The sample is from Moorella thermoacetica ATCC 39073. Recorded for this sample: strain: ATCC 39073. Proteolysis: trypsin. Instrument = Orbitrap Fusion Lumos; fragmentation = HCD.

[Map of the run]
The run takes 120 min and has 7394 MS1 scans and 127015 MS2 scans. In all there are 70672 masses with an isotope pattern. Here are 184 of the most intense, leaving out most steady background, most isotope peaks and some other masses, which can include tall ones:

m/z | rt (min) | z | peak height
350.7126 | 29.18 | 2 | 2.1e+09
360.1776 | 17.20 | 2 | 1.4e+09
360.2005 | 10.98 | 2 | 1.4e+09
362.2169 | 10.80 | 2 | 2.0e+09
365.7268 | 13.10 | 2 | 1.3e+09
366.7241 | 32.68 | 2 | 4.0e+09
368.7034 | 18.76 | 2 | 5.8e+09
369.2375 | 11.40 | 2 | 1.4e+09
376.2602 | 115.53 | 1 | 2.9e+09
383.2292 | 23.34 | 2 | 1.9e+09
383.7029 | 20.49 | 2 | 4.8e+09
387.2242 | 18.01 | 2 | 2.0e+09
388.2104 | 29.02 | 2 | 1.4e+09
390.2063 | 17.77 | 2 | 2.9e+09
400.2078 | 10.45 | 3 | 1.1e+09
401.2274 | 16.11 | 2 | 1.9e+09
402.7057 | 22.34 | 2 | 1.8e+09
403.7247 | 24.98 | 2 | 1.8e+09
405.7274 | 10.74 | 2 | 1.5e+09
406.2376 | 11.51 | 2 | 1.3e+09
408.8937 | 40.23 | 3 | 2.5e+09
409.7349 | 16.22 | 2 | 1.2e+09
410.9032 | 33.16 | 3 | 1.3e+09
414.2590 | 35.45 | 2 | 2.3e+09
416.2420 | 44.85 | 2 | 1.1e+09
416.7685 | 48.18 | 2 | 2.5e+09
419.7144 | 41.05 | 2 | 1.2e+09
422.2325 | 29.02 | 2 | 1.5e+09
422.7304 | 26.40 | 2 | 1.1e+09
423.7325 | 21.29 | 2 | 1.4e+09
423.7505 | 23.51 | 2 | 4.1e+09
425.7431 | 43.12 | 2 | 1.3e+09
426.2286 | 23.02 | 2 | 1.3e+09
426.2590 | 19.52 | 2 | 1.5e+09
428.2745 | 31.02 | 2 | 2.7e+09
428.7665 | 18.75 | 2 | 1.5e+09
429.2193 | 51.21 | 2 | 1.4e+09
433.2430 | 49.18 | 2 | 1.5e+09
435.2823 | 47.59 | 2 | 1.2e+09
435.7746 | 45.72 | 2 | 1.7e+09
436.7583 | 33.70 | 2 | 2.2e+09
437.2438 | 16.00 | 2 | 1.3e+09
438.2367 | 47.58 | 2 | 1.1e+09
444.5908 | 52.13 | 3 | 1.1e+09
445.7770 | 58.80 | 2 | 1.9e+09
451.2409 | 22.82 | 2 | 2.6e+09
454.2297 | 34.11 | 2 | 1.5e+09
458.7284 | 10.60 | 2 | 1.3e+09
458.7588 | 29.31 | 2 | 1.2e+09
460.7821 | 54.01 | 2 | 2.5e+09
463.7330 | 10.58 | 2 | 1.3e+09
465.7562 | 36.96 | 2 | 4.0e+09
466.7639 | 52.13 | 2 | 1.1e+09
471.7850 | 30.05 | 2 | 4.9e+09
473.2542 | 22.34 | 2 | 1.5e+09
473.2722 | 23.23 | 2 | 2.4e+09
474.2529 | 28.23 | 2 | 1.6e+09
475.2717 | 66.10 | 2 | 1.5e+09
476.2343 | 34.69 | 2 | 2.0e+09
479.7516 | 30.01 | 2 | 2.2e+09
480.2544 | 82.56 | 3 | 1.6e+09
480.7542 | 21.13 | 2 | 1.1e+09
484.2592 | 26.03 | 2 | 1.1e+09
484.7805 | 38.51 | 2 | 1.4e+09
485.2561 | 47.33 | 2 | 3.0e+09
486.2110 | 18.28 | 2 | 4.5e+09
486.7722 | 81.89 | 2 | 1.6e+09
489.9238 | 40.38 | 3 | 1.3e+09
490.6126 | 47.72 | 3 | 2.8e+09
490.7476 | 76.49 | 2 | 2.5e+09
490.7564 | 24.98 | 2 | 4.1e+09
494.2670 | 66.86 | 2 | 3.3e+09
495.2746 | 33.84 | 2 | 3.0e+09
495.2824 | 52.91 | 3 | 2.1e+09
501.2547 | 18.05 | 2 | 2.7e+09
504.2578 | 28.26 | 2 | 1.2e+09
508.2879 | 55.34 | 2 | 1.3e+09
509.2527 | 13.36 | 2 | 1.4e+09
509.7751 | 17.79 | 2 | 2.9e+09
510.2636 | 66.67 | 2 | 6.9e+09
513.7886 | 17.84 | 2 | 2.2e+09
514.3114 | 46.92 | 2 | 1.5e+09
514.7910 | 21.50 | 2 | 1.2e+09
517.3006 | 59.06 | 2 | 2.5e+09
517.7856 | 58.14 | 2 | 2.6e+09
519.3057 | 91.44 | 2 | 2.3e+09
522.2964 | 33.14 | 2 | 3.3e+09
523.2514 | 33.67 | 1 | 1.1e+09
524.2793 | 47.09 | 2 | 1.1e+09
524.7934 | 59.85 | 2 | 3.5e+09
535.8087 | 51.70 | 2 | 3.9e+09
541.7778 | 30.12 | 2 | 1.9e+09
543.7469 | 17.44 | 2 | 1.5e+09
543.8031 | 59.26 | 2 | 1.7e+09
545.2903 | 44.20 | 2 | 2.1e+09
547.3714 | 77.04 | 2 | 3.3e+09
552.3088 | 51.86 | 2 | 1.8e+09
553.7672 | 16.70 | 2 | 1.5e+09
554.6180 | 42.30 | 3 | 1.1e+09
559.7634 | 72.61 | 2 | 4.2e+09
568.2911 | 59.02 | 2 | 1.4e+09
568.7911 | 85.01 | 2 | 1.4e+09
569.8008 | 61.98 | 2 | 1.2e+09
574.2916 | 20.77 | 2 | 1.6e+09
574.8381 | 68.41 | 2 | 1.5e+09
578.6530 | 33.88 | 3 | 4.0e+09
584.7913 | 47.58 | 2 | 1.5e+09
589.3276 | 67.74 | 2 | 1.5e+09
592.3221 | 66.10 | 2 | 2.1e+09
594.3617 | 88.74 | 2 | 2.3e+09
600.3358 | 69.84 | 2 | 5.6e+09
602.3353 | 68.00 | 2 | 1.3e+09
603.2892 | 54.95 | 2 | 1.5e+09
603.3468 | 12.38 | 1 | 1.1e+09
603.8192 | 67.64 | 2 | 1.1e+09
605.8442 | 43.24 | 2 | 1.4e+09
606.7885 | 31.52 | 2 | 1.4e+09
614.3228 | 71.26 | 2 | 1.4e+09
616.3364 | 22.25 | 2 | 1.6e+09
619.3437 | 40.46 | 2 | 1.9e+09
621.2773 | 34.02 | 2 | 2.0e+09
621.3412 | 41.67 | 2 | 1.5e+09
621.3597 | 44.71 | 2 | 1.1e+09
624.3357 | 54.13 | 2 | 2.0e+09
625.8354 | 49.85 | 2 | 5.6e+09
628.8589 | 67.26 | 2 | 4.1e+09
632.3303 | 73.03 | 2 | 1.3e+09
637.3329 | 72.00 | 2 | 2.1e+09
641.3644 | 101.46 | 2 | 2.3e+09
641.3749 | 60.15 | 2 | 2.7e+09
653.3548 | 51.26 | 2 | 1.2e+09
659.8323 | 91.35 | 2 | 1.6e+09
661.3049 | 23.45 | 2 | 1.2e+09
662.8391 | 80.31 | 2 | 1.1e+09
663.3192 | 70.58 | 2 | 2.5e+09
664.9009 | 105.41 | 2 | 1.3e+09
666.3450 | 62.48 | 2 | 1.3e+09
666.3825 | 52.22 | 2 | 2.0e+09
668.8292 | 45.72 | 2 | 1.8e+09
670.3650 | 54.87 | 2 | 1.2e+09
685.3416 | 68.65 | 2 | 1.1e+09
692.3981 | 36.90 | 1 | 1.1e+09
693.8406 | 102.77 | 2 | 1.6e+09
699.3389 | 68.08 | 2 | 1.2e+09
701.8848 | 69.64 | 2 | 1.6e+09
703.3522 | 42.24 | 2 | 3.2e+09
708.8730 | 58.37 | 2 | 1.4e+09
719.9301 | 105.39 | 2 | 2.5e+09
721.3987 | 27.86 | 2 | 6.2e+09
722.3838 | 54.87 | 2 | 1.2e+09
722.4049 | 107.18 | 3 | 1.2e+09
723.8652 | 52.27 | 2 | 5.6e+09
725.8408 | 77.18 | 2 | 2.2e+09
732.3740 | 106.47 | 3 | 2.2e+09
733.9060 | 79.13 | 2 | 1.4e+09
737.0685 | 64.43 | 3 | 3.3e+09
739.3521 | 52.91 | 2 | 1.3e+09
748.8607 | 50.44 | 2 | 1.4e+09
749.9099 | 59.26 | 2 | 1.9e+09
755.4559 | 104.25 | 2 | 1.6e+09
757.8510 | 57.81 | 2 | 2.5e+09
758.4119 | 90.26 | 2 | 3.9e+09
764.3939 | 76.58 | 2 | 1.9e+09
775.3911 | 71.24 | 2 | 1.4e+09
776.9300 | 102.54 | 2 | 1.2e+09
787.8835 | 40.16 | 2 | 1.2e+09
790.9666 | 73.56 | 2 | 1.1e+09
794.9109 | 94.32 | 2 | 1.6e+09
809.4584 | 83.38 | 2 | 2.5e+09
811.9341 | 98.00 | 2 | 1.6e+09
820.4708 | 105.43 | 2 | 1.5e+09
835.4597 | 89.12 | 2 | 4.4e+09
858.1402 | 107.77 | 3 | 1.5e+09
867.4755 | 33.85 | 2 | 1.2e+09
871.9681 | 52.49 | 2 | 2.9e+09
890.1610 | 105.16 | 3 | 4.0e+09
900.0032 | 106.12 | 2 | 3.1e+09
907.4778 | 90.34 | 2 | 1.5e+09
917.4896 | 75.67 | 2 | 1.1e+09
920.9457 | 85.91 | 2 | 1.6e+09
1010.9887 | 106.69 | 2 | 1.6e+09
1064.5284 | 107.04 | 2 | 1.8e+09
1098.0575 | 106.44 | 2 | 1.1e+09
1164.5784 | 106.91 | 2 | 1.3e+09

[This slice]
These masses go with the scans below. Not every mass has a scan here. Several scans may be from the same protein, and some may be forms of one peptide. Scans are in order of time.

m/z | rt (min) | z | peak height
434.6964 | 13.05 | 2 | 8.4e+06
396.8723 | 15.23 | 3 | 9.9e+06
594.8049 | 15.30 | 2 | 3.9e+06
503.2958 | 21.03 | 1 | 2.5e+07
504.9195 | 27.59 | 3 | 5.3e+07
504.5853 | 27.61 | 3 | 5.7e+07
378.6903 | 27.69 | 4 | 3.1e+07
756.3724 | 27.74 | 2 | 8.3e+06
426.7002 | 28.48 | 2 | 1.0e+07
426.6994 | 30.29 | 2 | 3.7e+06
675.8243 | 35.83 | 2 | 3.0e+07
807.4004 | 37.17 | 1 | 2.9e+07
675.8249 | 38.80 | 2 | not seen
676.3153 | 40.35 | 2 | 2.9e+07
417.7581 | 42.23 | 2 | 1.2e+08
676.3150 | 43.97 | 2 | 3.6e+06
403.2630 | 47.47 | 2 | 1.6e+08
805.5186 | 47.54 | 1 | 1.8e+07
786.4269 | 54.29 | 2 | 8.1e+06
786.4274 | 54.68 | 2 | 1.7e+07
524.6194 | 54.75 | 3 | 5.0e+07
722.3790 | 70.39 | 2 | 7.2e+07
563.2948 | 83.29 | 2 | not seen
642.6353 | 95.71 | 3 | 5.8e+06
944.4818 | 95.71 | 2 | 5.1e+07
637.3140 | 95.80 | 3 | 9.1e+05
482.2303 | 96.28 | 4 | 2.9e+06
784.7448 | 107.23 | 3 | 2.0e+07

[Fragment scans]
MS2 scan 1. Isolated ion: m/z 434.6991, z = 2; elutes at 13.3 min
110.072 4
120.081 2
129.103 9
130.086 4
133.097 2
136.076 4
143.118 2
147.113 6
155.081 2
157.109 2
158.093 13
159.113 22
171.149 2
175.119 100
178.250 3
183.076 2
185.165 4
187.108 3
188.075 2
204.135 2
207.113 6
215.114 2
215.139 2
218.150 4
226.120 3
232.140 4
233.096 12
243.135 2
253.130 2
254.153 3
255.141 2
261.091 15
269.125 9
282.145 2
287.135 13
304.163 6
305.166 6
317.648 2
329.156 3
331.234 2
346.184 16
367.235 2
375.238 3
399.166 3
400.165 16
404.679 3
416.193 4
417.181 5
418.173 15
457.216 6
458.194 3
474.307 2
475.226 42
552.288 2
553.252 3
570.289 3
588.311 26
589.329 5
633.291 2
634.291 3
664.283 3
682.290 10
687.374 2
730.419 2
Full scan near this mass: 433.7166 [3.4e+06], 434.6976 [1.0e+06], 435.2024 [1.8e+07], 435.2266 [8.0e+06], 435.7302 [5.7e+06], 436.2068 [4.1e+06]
Labelled peaks:
y1+	147.113
y4++	269.125
y5+	634.291
y5++	317.648
y1-H2O+	129.103
y1-NH3+	130.086
y5-CH4SO+	570.289
a2+	207.113
a3+	304.163
Imm-F	120.081
Ranking:
1. SFPENM[+15.9949]K 0.90

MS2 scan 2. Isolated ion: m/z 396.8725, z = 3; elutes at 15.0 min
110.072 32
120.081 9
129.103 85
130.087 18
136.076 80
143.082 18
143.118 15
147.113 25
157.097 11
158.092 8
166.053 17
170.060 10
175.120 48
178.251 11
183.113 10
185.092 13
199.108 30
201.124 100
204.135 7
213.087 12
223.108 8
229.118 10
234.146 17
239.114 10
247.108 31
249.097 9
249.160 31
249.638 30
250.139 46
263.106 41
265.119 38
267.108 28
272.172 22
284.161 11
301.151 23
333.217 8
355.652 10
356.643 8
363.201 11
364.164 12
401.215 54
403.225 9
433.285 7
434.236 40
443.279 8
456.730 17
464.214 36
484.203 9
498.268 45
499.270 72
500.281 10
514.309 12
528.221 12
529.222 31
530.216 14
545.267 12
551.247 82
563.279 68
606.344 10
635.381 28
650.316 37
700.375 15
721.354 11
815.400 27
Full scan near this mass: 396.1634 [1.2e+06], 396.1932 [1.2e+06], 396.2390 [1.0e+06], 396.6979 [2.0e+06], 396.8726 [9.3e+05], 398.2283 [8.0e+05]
Labelled peaks:
y1+	175.120
y2+	272.172
y4+	514.309
y6+	700.375
y7+	815.400
y8++	456.730
y1-NH3+	158.092
a2+	249.160
Imm-Y	136.076
Ranking:
1. YIPDADNKPR 0.90

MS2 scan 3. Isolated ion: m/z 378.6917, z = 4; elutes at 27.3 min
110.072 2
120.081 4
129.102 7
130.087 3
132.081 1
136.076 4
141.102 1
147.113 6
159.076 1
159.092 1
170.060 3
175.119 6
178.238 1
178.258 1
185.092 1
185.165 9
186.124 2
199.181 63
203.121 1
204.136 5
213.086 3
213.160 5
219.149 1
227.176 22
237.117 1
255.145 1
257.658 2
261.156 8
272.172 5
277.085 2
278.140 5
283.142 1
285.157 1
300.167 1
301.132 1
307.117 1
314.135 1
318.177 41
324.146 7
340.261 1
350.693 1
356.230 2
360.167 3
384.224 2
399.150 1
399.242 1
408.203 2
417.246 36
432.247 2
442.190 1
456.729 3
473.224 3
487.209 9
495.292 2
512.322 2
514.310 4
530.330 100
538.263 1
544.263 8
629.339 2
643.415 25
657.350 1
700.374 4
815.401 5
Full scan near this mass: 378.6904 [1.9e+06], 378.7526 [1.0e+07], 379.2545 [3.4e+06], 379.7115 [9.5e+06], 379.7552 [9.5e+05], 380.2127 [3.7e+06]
Against scan 2, this peptide measures about 323.14 Da heavier. Recurring here: scan 2's y1+, y2+, y4+, y6+, y7+ and y8++.
Labelled peaks:
y1+	175.119
y2+	272.172
y4+	514.310
y4++	257.658
y5+	629.339
y6+	700.374
y6++	350.693
y7+	815.401
y7++	408.203
y8++	456.729
b2+	324.146
b3+	487.209
y2-NH3+	255.145
Imm-H	110.072
Imm-Y	136.076
Imm-W	159.092
Ranking:
1. WHYIPDADNKPR 0.90
Another precursor seems to contribute: IIIVGGGK [z=2] - y1+ 147.113, y2+ 204.136, b2+ 227.176, y3+ 261.156, y4+ 318.177, b3+ 340.261, y5+ 417.246, y6+ 530.330, y7+ 643.415

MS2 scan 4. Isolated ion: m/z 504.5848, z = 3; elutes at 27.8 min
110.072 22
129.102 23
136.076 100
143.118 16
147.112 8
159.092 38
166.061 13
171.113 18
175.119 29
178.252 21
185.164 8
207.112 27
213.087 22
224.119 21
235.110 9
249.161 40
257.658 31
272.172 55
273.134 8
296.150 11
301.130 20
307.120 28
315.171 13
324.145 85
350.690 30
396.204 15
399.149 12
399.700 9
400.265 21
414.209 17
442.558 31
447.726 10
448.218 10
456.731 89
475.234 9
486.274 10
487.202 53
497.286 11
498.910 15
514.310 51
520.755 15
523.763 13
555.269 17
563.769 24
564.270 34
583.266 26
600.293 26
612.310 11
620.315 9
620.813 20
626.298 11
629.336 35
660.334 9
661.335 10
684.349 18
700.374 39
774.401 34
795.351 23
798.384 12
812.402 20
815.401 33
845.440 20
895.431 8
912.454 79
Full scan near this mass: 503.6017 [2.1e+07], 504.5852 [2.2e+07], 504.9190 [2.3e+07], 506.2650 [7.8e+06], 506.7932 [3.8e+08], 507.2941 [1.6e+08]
Same neutral mass as scan 3, at another charge and at about the same time. Recurring here: that scan's y2+, y4+, y4++, y5+, y6+, y6++, y7+ and y8++.
Labelled peaks:
y1+	175.119
y2+	272.172
y3+	400.265
y4+	514.310
y4++	257.658
y5+	629.336
y5++	315.171
y6+	700.374
y6++	350.690
y7+	815.401
y8+	912.454
y8++	456.731
y11+++	442.558
b2+	324.145
b4+	600.293
y4-NH3+	497.286
y5-NH3+	612.310
y8-NH3+	895.431
y8-H2O++	447.726
y8-NH3++	448.218
a2+	296.150
precursor-NH3+++	498.910
PD internal	213.087
HY-CO internal	273.134
HY internal	301.130
PDAD internal	399.149
Imm-H	110.072
Imm-Y	136.076
Imm-W	159.092
Ranking:
1. WHYIPDADNKPR 0.99

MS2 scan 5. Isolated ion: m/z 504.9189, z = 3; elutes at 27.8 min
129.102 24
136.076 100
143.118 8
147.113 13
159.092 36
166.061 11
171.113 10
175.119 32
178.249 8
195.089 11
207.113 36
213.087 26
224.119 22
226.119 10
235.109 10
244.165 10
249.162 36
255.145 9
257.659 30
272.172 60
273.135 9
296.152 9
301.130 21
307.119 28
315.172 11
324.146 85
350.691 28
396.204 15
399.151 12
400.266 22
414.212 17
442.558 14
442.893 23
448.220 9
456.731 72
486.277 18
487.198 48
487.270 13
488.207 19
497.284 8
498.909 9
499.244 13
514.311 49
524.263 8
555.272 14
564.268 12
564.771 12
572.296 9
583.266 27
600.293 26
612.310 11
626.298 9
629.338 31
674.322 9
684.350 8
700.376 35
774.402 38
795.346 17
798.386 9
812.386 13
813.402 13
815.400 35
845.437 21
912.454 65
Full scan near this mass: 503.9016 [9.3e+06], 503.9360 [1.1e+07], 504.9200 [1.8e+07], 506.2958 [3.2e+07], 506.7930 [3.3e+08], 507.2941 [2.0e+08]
Labelled peaks:
y1+	175.119
y2+	272.172
y3+	400.266
y4+	514.311
y4++	257.659
y5+	629.338
y5++	315.172
y6+	700.376
y6++	350.691
y7+	815.400
y8+	912.454
y8++	456.731
y11+++	442.558
b2+	324.146
b4+	600.293
y2-NH3+	255.145
y4-NH3+	497.284
y5-NH3+	612.310
y8-NH3++	448.220
a2+	296.152
a4+	572.296
precursor-NH3+++	498.909
PD internal	213.087
HY-CO internal	273.135
HY internal	301.130
PDAD internal	399.151
HYI internal	414.212
Imm-Y	136.076
Imm-W	159.092
y11+++ M+1	442.893
precursor-NH3+++ M+1	499.244
Ranking:
1. WHYIPDADNKPR at M+1 0.99

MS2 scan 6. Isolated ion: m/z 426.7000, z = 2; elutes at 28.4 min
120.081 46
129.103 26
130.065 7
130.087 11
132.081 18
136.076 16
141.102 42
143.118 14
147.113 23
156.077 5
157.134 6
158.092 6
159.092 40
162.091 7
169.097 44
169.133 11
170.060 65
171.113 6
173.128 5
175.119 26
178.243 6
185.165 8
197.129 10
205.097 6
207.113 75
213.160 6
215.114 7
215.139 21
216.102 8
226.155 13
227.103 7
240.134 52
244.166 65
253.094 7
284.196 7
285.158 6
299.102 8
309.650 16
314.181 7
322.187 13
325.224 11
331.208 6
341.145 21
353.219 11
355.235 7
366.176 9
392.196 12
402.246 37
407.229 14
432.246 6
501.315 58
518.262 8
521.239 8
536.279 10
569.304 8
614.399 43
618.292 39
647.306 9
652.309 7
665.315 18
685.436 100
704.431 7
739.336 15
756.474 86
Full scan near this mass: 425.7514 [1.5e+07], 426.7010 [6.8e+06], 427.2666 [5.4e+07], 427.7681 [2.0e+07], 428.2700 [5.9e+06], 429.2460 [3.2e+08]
Compared with scan 1, this peptide measures about 16.00 Da lighter. The peaks in common include scan 1's y1+. Shifted by that mass, divided by the ion's charge: that scan's y5+ to 618.292, y5++ to 309.650.
Labelled peaks:
y1+	147.113
y3+	392.196
y4+	521.239
y5+	618.292
y5++	309.650
y1-H2O+	129.103
y1-NH3+	130.087
a2+	207.113
Imm-F	120.081
Ranking:
1. SFPENMK 0.95

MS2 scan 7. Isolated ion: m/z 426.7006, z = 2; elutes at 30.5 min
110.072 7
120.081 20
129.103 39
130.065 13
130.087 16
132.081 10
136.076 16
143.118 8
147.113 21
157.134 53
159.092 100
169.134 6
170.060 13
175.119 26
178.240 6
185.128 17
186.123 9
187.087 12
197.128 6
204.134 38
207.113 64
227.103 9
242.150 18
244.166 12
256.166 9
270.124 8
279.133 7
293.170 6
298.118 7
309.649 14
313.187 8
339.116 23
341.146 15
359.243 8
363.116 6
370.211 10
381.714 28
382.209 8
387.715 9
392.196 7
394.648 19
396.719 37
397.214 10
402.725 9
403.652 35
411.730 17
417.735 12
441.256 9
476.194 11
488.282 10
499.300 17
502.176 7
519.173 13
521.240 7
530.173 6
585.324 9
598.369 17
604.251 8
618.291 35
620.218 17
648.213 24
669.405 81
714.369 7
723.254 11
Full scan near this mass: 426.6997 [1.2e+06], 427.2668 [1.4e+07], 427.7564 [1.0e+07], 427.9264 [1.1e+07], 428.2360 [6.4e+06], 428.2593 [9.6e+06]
Same precursor as scan 6, but 2 min later. Recurring here: that scan's y1+, y3+, y4+, y5+ and y5++.
Labelled peaks:
y1+	147.113
y3+	392.196
y4+	521.240
y5+	618.291
y5++	309.649
y1-H2O+	129.103
y1-NH3+	130.087
a2+	207.113
Imm-F	120.081
Ranking:
1. SFPENMK 0.95

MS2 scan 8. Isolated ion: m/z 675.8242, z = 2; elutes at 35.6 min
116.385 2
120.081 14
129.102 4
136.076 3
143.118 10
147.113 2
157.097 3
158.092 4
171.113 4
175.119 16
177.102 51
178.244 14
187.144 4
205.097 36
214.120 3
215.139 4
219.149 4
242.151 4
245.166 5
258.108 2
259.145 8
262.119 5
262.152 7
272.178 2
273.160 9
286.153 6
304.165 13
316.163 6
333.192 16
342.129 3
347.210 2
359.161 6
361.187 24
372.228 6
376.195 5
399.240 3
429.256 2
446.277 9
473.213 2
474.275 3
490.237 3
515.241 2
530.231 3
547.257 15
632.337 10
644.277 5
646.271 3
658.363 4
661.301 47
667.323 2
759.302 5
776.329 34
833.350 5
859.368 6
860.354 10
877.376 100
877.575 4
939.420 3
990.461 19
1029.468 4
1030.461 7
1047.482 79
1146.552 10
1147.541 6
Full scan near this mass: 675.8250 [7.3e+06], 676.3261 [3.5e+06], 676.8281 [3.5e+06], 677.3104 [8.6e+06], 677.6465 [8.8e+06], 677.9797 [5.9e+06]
Labelled peaks:
y1+	175.119
y2+	262.152
y3+	376.195
y4+	490.237
y5+	547.257
y6+	661.301
y7+	776.329
y8+	877.376
y9+	990.461
y10+	1047.482
y11+	1146.552
b2+	205.097
b3+	304.165
b4+	361.187
b5+	474.275
y1-NH3+	158.092
y4-NH3+	473.213
y5-NH3+	530.231
y6-NH3+	644.277
y7-NH3+	759.302
y8-H2O+	859.368
y8-NH3+	860.354
y10-H2O+	1029.468
y10-NH3+	1030.461
y10-H2O++	515.241
b3-H2O+	286.153
a2+	177.102
a4+	333.192
a5+	446.277
VG-CO internal	129.102
GI-CO internal	143.118
VG internal	157.097
GI internal	171.113
IT-CO internal	187.144
IT internal	215.139
Imm-F	120.081
Ranking:
1. GFVGITDNGNNSR 0.99

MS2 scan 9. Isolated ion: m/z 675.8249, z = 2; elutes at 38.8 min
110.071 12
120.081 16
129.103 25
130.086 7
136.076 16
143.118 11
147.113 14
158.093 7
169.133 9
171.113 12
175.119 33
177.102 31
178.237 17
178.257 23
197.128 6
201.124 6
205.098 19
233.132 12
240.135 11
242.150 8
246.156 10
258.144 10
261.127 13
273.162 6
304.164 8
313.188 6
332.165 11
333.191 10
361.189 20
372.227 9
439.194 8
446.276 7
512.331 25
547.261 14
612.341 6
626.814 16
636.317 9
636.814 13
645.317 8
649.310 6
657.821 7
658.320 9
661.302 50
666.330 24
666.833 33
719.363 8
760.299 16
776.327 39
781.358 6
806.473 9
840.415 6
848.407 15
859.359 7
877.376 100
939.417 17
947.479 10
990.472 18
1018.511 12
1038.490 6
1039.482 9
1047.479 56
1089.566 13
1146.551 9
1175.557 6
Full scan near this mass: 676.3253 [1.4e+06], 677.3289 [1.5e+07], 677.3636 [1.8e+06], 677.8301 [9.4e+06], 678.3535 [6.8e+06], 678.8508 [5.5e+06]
The same precursor as scan 8, but 3 min later. The peaks in common include scan 8's y1+, y5+, y6+, y7+, y8+, y9+, y10+ and y11+.
Labelled peaks:
y1+	175.119
y5+	547.261
y6+	661.302
y7+	776.327
y8+	877.376
y8++	439.194
y9+	990.472
y10+	1047.479
y11+	1146.551
b2+	205.098
b3+	304.164
b4+	361.189
y1-NH3+	158.093
y8-H2O+	859.359
a2+	177.102
a4+	333.191
GI-CO internal	143.118
GI internal	171.113
Imm-F	120.081
Ranking:
1. GFVGITDNGNNSR 0.99

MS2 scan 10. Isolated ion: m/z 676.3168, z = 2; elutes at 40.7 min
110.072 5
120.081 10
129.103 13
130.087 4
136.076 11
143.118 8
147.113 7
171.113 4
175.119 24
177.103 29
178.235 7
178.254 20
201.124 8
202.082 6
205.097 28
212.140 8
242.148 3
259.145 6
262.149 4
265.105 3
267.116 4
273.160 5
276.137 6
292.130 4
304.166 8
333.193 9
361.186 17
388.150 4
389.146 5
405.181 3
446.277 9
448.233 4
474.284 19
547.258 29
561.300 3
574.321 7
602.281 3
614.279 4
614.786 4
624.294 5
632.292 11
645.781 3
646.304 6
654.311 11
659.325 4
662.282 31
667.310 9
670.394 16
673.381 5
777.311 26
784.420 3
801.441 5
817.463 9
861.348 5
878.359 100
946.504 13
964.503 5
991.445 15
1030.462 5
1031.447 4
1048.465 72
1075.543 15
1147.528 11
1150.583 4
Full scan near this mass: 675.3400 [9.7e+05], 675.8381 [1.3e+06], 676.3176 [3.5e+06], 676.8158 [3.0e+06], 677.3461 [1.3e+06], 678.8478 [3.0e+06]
Compared with scan 9, the neutral mass is about 0.98 Da heavier. The peaks in common include scan 9's b2+, b3+, b4+, y1+ and y5+. Moved by the same mass: that scan's y6+ to 662.282, y7+ to 777.311, y8+ to 878.359, y9+ to 991.445, y10+ to 1048.465.
Labelled peaks:
y1+	175.119
y2+	262.149
y5+	547.258
y6+	662.282
y7+	777.311
y8+	878.359
y9+	991.445
y10+	1048.465
y11+	1147.528
b2+	205.097
b3+	304.166
b4+	361.186
y10-H2O+	1030.462
y10-NH3+	1031.447
a2+	177.103
a4+	333.193
precursor-H2O++	667.310
GI-CO internal	143.118
GI internal	171.113
NS internal	202.082
Imm-F	120.081
Ranking:
1. GFVGITDN[+0.9840]GNNSR 0.99

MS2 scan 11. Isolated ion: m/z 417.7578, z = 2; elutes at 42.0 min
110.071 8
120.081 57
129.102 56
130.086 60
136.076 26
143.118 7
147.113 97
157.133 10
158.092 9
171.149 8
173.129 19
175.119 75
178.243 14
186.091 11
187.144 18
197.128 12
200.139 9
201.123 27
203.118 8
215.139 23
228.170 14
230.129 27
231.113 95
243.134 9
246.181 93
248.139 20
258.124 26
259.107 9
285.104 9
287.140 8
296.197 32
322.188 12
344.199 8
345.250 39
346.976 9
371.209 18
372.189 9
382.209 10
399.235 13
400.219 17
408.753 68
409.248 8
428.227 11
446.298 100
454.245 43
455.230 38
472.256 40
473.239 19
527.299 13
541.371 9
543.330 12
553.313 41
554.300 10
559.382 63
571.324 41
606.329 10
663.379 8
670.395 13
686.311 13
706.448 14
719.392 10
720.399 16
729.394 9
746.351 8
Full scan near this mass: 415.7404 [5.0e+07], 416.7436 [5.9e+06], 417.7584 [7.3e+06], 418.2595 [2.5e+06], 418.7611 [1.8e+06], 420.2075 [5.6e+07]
Labelled peaks:
y1+	147.113
y2+	246.181
y3+	345.250
y4+	446.298
y5+	559.382
y6+	706.448
y1-H2O+	129.102
y1-NH3+	130.086
y2-H2O+	228.170
y4-NH3++	215.139
y5-H2O+	541.371
b2-H2O+	258.124
b2-NH3+	259.107
b3-H2O+	371.209
b3-NH3+	372.189
b4-H2O+	472.256
b4-NH3+	473.239
b5-H2O+	571.324
b6-H2O+	670.395
a2+	248.139
precursor-H2O++	408.753
precursor-NH3++	409.248
TV-CO internal	173.129
TV internal	201.123
Imm-F	120.081
Ranking:
1. QFLTVVK 0.99

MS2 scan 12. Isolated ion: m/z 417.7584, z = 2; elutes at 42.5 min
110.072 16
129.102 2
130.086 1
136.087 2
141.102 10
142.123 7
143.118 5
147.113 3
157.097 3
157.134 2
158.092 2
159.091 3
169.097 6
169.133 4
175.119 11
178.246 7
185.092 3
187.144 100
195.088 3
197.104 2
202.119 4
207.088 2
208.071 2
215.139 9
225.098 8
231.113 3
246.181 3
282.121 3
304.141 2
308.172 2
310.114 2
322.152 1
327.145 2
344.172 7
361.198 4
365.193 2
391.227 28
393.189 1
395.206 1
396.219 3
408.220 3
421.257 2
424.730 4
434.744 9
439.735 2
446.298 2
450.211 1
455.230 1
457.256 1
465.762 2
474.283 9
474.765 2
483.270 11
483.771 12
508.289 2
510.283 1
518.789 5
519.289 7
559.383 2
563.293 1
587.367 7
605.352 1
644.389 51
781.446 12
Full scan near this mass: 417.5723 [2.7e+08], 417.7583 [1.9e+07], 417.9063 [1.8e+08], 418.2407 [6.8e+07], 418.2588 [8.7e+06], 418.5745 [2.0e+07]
The same precursor as scan 11 and at about the same time. The peaks in common include scan 11's y1+, y2+, y4+ and y5+.
Labelled peaks:
y1+	147.113
y2+	246.181
y4+	446.298
y5+	559.383
y1-H2O+	129.102
y1-NH3+	130.086
y4-NH3++	215.139
Ranking:
1. QFLTVVK 0.90
Another precursor seems to contribute: TIAPSHGIIWR [z=3] - y1+ 175.119, y2+ 361.198, y3+ 474.283, y4+ 587.367, y5+ 644.389, y6+ 781.446

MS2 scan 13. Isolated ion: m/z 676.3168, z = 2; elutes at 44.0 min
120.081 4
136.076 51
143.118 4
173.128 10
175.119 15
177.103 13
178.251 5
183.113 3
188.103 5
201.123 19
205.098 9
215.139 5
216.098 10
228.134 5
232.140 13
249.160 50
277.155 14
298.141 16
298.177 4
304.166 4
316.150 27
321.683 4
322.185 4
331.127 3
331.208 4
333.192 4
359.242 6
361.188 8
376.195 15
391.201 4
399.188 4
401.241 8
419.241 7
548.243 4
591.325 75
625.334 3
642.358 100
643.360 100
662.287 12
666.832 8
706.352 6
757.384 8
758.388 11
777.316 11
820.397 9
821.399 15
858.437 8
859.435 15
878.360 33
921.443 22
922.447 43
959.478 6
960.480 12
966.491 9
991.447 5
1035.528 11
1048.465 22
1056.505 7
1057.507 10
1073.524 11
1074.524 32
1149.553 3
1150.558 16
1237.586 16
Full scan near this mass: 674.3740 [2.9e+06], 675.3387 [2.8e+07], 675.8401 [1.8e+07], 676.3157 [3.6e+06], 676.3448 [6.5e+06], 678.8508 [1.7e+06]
The same precursor as scan 10, but 3 min later. A modification may sit on another residue here, which would move the fragments between the two sites. Recurring here: that scan's b3+, b4+, y1+, y6+, y7+, y8+, y9+ and y10+.
Labelled peaks:
y1+	175.119
y3+	376.195
y5+	548.243
y6+	662.287
y7+	777.316
y8+	878.360
y9+	991.447
y10+	1048.465
b2+	205.098
b3+	304.166
b4+	361.188
a2+	177.103
a4+	333.192
Imm-F	120.081
Ranking:
1. GFVGITDNGN[+0.9840]NSR 0.90
2. GFVGITDN[+0.9840]GNNSR 0.05
The doubt is over which residue is modified.

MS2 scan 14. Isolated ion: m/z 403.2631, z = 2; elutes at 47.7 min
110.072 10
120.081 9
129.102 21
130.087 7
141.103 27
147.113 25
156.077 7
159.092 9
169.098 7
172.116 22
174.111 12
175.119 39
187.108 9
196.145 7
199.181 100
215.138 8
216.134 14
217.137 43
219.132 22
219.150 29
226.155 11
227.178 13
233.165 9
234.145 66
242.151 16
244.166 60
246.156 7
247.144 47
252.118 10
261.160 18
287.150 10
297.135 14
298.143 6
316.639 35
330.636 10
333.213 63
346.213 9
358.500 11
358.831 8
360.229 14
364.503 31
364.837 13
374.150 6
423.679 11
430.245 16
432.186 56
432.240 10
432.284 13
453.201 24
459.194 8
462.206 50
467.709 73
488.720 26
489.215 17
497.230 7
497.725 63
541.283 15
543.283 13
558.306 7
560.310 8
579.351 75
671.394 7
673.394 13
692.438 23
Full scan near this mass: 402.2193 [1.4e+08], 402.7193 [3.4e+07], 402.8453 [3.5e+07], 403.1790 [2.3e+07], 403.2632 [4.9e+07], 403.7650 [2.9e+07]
Labelled peaks:
y1+	147.113
y2+	234.145
y3+	333.213
y4+	432.284
y5+	579.351
y6+	692.438
b2+	227.178
y1-H2O+	129.102
y1-NH3+	130.087
y2-H2O+	216.134
a2+	199.181
FVV internal	346.213
IFV internal	360.229
Imm-F	120.081
Ranking:
1. IIFVVSK 0.99

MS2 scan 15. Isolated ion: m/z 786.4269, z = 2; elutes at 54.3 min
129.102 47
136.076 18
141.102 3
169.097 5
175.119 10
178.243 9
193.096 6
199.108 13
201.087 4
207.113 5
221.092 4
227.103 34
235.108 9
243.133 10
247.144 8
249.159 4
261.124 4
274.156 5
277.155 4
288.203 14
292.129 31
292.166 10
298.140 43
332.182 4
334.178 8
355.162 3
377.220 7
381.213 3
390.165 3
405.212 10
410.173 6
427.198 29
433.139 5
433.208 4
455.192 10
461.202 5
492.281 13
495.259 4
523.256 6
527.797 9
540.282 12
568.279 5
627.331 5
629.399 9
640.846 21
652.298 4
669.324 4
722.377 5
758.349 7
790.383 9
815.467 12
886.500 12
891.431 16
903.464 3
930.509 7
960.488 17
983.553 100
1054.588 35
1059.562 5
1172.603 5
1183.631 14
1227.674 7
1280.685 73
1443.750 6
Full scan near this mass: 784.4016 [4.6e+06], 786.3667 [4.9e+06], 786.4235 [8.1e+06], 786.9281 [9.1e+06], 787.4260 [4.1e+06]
Labelled peaks:
y1+	175.119
y2+	288.203
y5+	629.399
y7+	815.467
y8+	886.500
y9+	983.553
y9++	492.281
y10+	1054.588
y10++	527.797
y11+	1183.631
y12+	1280.685
y12++	640.846
y13+	1443.750
y13++	722.377
b2+	292.166
b2-H2O+	274.156
b6-NH3+	669.324
AP-CO internal	141.102
AP internal	169.097
PE-CO internal	199.108
EA internal	201.087
PE internal	227.103
EL internal	243.133
YP internal	261.124
PEA internal	298.140
PAGE internal	355.162
YPE internal	390.165
YPEA internal	461.202
Imm-Y	136.076
Ranking:
1. KYPEAPAGELVELR 0.99

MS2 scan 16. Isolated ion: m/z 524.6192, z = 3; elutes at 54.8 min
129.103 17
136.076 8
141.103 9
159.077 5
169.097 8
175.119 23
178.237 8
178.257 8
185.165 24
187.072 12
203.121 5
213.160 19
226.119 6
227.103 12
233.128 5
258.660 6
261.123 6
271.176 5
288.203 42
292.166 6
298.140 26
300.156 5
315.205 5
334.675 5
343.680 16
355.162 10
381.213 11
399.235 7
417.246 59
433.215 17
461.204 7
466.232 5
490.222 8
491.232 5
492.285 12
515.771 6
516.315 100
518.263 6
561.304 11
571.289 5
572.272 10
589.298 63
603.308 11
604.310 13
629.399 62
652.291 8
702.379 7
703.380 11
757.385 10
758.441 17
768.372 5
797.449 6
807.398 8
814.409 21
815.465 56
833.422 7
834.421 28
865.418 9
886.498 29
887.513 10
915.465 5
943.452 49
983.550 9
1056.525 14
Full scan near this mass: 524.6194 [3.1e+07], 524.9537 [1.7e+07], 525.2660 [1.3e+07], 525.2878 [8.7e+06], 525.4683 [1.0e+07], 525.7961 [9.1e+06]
The same neutral mass as scan 15, at another charge and at about the same time. Recurring here: scan 15's b2+, y1+, y2+, y5+, y7+, y8+, y9+ and y9++.
Labelled peaks:
y1+	175.119
y2+	288.203
y3+	417.246
y4+	516.315
y4++	258.660
y5+	629.399
y5++	315.205
y6+	758.441
y7+	815.465
y8+	886.498
y9+	983.550
y9++	492.285
b2+	292.166
b4+	518.263
b5+	589.298
b6++	343.680
b7+	757.385
b8+	814.409
b9+	943.452
y2-NH3+	271.176
y3-H2O+	399.235
y7-H2O+	797.449
b5-H2O+	571.289
b5-NH3+	572.272
b6-H2O++	334.675
a5+	561.304
AP-CO internal	141.103
GE-CO internal	159.077
AP internal	169.097
LV-CO internal	185.165
GE internal	187.072
LV internal	213.160
PAG internal	226.119
PE internal	227.103
YP-CO internal	233.128
YP internal	261.123
PEA internal	298.140
GEL internal	300.156
PAGE internal	355.162
YPEA internal	461.204
PEAPA internal	466.232
Imm-Y	136.076
Ranking:
1. KYPEAPAGELVELR 0.99

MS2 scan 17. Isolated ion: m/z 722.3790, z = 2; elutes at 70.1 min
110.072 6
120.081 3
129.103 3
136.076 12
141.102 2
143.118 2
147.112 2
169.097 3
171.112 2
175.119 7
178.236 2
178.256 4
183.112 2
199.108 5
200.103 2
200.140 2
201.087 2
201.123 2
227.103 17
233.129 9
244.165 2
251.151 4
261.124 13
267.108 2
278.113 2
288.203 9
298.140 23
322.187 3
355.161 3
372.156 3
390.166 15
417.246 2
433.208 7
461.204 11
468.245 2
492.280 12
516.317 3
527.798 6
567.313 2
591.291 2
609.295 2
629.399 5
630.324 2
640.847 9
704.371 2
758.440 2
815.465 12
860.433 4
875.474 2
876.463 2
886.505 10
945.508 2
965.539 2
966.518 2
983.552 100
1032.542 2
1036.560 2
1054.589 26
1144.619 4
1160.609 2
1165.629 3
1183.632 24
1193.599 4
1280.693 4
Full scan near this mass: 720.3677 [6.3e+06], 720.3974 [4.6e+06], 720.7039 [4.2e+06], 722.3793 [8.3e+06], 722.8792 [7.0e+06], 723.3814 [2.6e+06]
Against scan 16, the neutral mass is about 128.09 Da lighter. Recurring here: scan 16's y3+, y4+, y5+, y6+, y7+, y8+, y9+ and y9++. Moved by the same mass: scan 16's b4+ to 390.166 (b3+ here), b5+ to 461.204 (b4+ here).
Labelled peaks:
y1+	175.119
y2+	288.203
y3+	417.246
y4+	516.317
y5+	629.399
y6+	758.440
y7+	815.465
y8+	886.505
y9+	983.552
y9++	492.280
y10+	1054.589
y10++	527.798
y11+	1183.632
y12+	1280.693
y12++	640.847
b2+	261.124
b3+	390.166
b4+	461.204
y9-H2O+	965.539
y9-NH3+	966.518
y11-H2O+	1165.629
b3-H2O+	372.156
a2+	233.129
a4+	433.208
AP-CO internal	141.102
AP internal	169.097
PE-CO internal	199.108
EA internal	201.087
PE internal	227.103
PEA internal	298.140
PAGE internal	355.161
PAGEL internal	468.245
PAGELV internal	567.313
Imm-Y	136.076
Ranking:
1. YPEAPAGELVELR 0.99

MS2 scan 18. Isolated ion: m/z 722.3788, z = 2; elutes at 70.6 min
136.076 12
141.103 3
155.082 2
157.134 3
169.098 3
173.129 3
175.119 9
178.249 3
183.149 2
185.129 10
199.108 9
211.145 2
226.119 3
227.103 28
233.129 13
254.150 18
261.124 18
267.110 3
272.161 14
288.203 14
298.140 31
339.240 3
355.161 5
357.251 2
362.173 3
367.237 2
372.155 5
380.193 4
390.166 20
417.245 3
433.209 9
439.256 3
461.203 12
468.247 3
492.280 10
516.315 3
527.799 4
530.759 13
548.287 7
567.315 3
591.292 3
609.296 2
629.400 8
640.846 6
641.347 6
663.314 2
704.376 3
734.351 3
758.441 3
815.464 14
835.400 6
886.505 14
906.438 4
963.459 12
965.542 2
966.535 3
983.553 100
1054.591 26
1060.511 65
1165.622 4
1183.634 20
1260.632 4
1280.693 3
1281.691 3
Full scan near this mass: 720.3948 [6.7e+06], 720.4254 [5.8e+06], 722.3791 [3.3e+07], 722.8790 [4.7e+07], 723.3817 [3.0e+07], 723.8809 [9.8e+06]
The same precursor as scan 17 and at about the same time. Shared peaks include scan 17's y8+, y9+, y9++, y10+, y10++, y11+, y12+ and y12++.
Labelled peaks:
y1+	175.119
y2+	288.203
y3+	417.245
y4+	516.315
y5+	629.400
y6+	758.441
y7+	815.464
y8+	886.505
y9+	983.553
y9++	492.280
y10+	1054.591
y10++	527.799
y11+	1183.634
y12+	1280.693
y12++	640.846
b2+	261.124
b3+	390.166
b4+	461.203
y9-H2O+	965.542
y9-NH3+	966.535
y11-H2O+	1165.622
b3-H2O+	372.155
a2+	233.129
a3+	362.173
a4+	433.209
AP-CO internal	141.103
AP internal	169.098
PE-CO internal	199.108
PAG internal	226.119
PE internal	227.103
PEA internal	298.140
PAGE internal	355.161
PAGEL internal	468.247
PAGELV internal	567.315
Imm-Y	136.076
y12++ M+1	641.347
y12+ M+1	1281.691
Ranking:
1. YPEAPAGELVELR 0.99
Another precursor seems to contribute: IASLPGATADMLER [z=2] - b2+ 185.129, b3+ 272.161, y4+ 548.287, y5+ 663.314, y6+ 734.351, y7+ 835.400, y8+ 906.438, y9+ 963.459, y10+ 1060.511, y12+ 1260.632

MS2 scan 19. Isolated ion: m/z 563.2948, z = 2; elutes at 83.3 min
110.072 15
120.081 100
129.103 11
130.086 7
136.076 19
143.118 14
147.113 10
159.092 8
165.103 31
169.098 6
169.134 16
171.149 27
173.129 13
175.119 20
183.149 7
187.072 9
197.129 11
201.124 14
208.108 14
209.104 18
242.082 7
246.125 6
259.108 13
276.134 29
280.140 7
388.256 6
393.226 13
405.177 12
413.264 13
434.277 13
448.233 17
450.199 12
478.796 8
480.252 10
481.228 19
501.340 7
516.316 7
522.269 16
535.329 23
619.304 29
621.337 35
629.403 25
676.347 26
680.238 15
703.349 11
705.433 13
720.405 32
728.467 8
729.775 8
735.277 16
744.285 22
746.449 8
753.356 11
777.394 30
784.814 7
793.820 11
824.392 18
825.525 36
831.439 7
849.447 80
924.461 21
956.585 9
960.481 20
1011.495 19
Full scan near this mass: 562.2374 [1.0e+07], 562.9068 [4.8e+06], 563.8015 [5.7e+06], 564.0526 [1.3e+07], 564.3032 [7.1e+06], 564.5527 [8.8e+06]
Labelled peaks:
y1+	175.119
y3+	448.233
y5+	676.347
y6+	777.394
y7+	924.461
y8+	1011.495
b2+	201.124
a2+	173.129
Imm-F	120.081
Ranking:
1. LSFTLDLC[+57.0215]R at M+1 0.99

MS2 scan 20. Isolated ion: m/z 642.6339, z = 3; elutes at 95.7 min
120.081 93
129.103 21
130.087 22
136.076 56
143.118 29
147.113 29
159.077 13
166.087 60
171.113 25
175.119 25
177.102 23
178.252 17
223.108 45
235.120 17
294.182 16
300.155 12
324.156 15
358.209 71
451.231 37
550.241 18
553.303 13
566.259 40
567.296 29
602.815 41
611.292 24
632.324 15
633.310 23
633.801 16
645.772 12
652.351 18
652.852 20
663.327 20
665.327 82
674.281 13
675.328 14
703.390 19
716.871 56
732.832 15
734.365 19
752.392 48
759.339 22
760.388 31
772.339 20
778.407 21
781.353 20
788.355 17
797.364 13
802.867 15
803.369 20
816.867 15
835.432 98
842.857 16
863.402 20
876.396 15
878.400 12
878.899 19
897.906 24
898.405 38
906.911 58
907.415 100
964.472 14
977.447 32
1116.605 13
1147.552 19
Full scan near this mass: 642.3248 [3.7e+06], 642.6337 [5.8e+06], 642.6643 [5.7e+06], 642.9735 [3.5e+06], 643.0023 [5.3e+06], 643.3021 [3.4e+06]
Labelled peaks:
y1+	147.113
y2+	294.182
y13++	675.328
y14++	732.832
y16++	878.400
y17++	906.911
b2+	171.113
y1-H2O+	129.103
y1-NH3+	130.087
y15-NH3++	788.355
y17-H2O++	897.906
y17-NH3++	898.405
a2+	143.118
Imm-F	120.081
Imm-Y	136.076
y16++ M+1	878.899
y17++ M+1	907.415
Ranking:
1. LGYQDIYVAGGDGLTAFK, carrying a calcium ion in place of two protons (+37.947 Da) at an undetermined site 0.30

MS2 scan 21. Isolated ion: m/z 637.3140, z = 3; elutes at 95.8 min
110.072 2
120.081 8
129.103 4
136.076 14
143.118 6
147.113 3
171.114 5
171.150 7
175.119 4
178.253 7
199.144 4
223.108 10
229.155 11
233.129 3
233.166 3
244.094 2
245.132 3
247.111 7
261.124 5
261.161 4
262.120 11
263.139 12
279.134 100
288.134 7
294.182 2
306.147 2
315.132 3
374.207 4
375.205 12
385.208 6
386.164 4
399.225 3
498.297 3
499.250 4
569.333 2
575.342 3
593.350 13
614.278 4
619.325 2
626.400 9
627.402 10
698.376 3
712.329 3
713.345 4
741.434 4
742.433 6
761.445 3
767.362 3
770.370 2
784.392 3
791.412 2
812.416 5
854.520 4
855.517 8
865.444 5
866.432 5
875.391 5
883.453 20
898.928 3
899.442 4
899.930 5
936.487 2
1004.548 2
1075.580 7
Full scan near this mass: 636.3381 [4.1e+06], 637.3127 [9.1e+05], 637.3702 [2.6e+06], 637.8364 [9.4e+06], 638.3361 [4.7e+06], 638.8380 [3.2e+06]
Labelled peaks:
y1+	147.113
y2+	294.182
y9+	865.444
y10+	936.487
y17++	898.928
b2+	171.114
b6+	712.329
b7+	875.391
y1-H2O+	129.103
a2+	143.118
Imm-F	120.081
Imm-Y	136.076
Ranking:
1. LGYQDIYVAGGDGLTAFK and a sodium ion in place of a proton (+21.982 Da), position not fixed by the fragments 0.40

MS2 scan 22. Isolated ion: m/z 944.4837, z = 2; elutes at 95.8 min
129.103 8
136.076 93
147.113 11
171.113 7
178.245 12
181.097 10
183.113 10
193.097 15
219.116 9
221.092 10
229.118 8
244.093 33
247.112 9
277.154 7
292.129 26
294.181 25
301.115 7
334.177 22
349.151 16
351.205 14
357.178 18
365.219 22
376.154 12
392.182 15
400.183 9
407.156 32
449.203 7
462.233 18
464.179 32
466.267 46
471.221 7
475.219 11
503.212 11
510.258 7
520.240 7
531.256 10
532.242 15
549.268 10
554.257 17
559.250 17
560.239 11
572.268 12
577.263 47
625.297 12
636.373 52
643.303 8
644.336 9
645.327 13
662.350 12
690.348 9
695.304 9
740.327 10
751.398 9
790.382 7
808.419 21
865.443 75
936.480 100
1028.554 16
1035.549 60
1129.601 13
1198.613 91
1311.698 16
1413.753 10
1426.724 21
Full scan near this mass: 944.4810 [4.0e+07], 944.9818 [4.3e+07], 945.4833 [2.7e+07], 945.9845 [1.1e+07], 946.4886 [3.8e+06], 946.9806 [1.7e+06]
Labelled peaks:
y1+	147.113
y2+	294.181
y3+	365.219
y4+	466.267
y6+	636.373
y7+	751.398
y8+	808.419
y9+	865.443
y10+	936.480
y11+	1035.549
y12+	1198.613
y13+	1311.698
y14+	1426.724
b2+	171.113
b3+	334.177
b4+	462.233
b5+	577.263
b6+	690.348
y1-H2O+	129.103
y2-NH3+	277.154
b5-H2O+	559.250
b5-NH3+	560.239
a5+	549.268
a6+	662.350
GY-CO internal	193.097
GY internal	221.092
DI internal	229.118
QD internal	244.093
YQ internal	292.129
AGGD internal	301.115
GYQ internal	349.151
QDI internal	357.178
DIY internal	392.182
YQD internal	407.156
GYQD internal	464.179
YQDI internal	520.240
Imm-Y	136.076
Ranking:
1. LGYQDIYVAGGDGLTAFK 0.99

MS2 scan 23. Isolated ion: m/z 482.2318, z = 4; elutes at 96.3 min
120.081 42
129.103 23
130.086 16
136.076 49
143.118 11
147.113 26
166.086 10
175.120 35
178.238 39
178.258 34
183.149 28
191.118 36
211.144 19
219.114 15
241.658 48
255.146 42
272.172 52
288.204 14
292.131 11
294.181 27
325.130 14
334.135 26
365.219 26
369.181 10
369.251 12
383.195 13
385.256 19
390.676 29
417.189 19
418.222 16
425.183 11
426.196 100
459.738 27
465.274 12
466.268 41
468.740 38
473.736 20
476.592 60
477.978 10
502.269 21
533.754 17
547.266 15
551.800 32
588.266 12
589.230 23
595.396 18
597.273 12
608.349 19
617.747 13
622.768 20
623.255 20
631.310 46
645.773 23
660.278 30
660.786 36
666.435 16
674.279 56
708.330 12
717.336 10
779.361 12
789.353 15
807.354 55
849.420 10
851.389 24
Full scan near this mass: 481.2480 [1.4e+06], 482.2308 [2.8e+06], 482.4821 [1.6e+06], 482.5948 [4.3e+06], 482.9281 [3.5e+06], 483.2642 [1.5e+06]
Labelled peaks:
y1+	147.113
y2+	294.181
y3+	365.219
y4+	466.268
y7+	789.353
y1-H2O+	129.103
y1-NH3+	130.086
a2+	143.118
precursor-NH3++++	477.978
Imm-F	120.081
Imm-Y	136.076
Ranking:
1. LGYQDIYVAGGDGLTAFK with a potassium ion in place of a proton (+37.956 Da) (unlocalised) 0.40

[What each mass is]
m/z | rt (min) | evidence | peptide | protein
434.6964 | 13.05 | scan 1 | SFPENM[+15.9949]K | CRISPR-associated autoregulator, Cst2 family (Q2RHQ7)
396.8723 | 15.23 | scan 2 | YIPDADNKPR | CRISPR-associated autoregulator, Cst2 family (Q2RHQ7)
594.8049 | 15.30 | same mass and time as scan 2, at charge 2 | YIPDADNKPR | CRISPR-associated autoregulator, Cst2 family (Q2RHQ7)
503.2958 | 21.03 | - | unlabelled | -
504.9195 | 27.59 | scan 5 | WHYIPDADNKPR at M+1 | CRISPR-associated autoregulator, Cst2 family (Q2RHQ7)
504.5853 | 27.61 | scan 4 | WHYIPDADNKPR | CRISPR-associated autoregulator, Cst2 family (Q2RHQ7)
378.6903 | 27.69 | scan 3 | WHYIPDADNKPR | CRISPR-associated autoregulator, Cst2 family (Q2RHQ7)
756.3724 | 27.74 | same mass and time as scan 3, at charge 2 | WHYIPDADNKPR | CRISPR-associated autoregulator, Cst2 family (Q2RHQ7)
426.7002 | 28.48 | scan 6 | SFPENMK | CRISPR-associated autoregulator, Cst2 family (Q2RHQ7)
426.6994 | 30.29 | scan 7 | SFPENMK | CRISPR-associated autoregulator, Cst2 family (Q2RHQ7)
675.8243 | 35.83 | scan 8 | GFVGITDNGNNSR | CRISPR-associated autoregulator, Cst2 family (Q2RHQ7)
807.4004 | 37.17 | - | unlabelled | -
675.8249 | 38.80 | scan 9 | GFVGITDNGNNSR | CRISPR-associated autoregulator, Cst2 family (Q2RHQ7)
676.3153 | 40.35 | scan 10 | GFVGITDN[+0.9840]GNNSR | CRISPR-associated autoregulator, Cst2 family (Q2RHQ7)
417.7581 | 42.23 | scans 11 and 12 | QFLTVVK | CRISPR-associated autoregulator, Cst2 family (Q2RHQ7)
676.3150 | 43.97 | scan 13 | GFVGITDNGN[+0.9840]NSR (site uncertain) | CRISPR-associated autoregulator, Cst2 family (Q2RHQ7)
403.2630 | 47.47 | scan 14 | IIFVVSK | CRISPR-associated autoregulator, Cst2 family (Q2RHQ7)
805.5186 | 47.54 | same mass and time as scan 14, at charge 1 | IIFVVSK | CRISPR-associated autoregulator, Cst2 family (Q2RHQ7)
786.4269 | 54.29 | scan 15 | KYPEAPAGELVELR | CRISPR-associated autoregulator, Cst2 family (Q2RHQ7)
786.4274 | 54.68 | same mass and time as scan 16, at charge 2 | KYPEAPAGELVELR | CRISPR-associated autoregulator, Cst2 family (Q2RHQ7)
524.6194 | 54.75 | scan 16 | KYPEAPAGELVELR | CRISPR-associated autoregulator, Cst2 family (Q2RHQ7)
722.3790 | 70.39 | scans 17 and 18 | YPEAPAGELVELR | CRISPR-associated autoregulator, Cst2 family (Q2RHQ7)
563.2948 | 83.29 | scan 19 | LSFTLDLC[+57.0215]R at M+1 | CRISPR-associated autoregulator, Cst2 family (Q2RHQ7)
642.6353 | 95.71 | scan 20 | LGYQDIYVAGGDGLTAFK with a calcium ion in place of two protons (+37.947 Da); the site is not settled (only a guess) | CRISPR-associated autoregulator, Cst2 family (Q2RHQ7), if the peptide is right
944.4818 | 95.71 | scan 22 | LGYQDIYVAGGDGLTAFK | CRISPR-associated autoregulator, Cst2 family (Q2RHQ7)
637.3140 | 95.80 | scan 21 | LGYQDIYVAGGDGLTAFK with a sodium ion in place of a proton (+21.982 Da) (unlocalised) (only a guess) | CRISPR-associated autoregulator, Cst2 family (Q2RHQ7), if the peptide is right
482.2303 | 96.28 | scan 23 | LGYQDIYVAGGDGLTAFK + a potassium ion in place of a proton (+37.956 Da) (site open) (only a guess) | CRISPR-associated autoregulator, Cst2 family (Q2RHQ7), if the peptide is right
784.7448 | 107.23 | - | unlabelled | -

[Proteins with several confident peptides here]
- Scans 1, 2, 3, 4, 5, 6, 7, 8, 9, 10, 11, 12, 13, 14, 15, 16, 17, 18, 19 and 22: 10 peptides of CRISPR-associated autoregulator, Cst2 family (Moth_1731, Q2RHQ7). These scans cover residues 158-184, 189-202, 206-244 and 253-259 of its 353 residues. Scans 20, 21 and 23 may belong here too.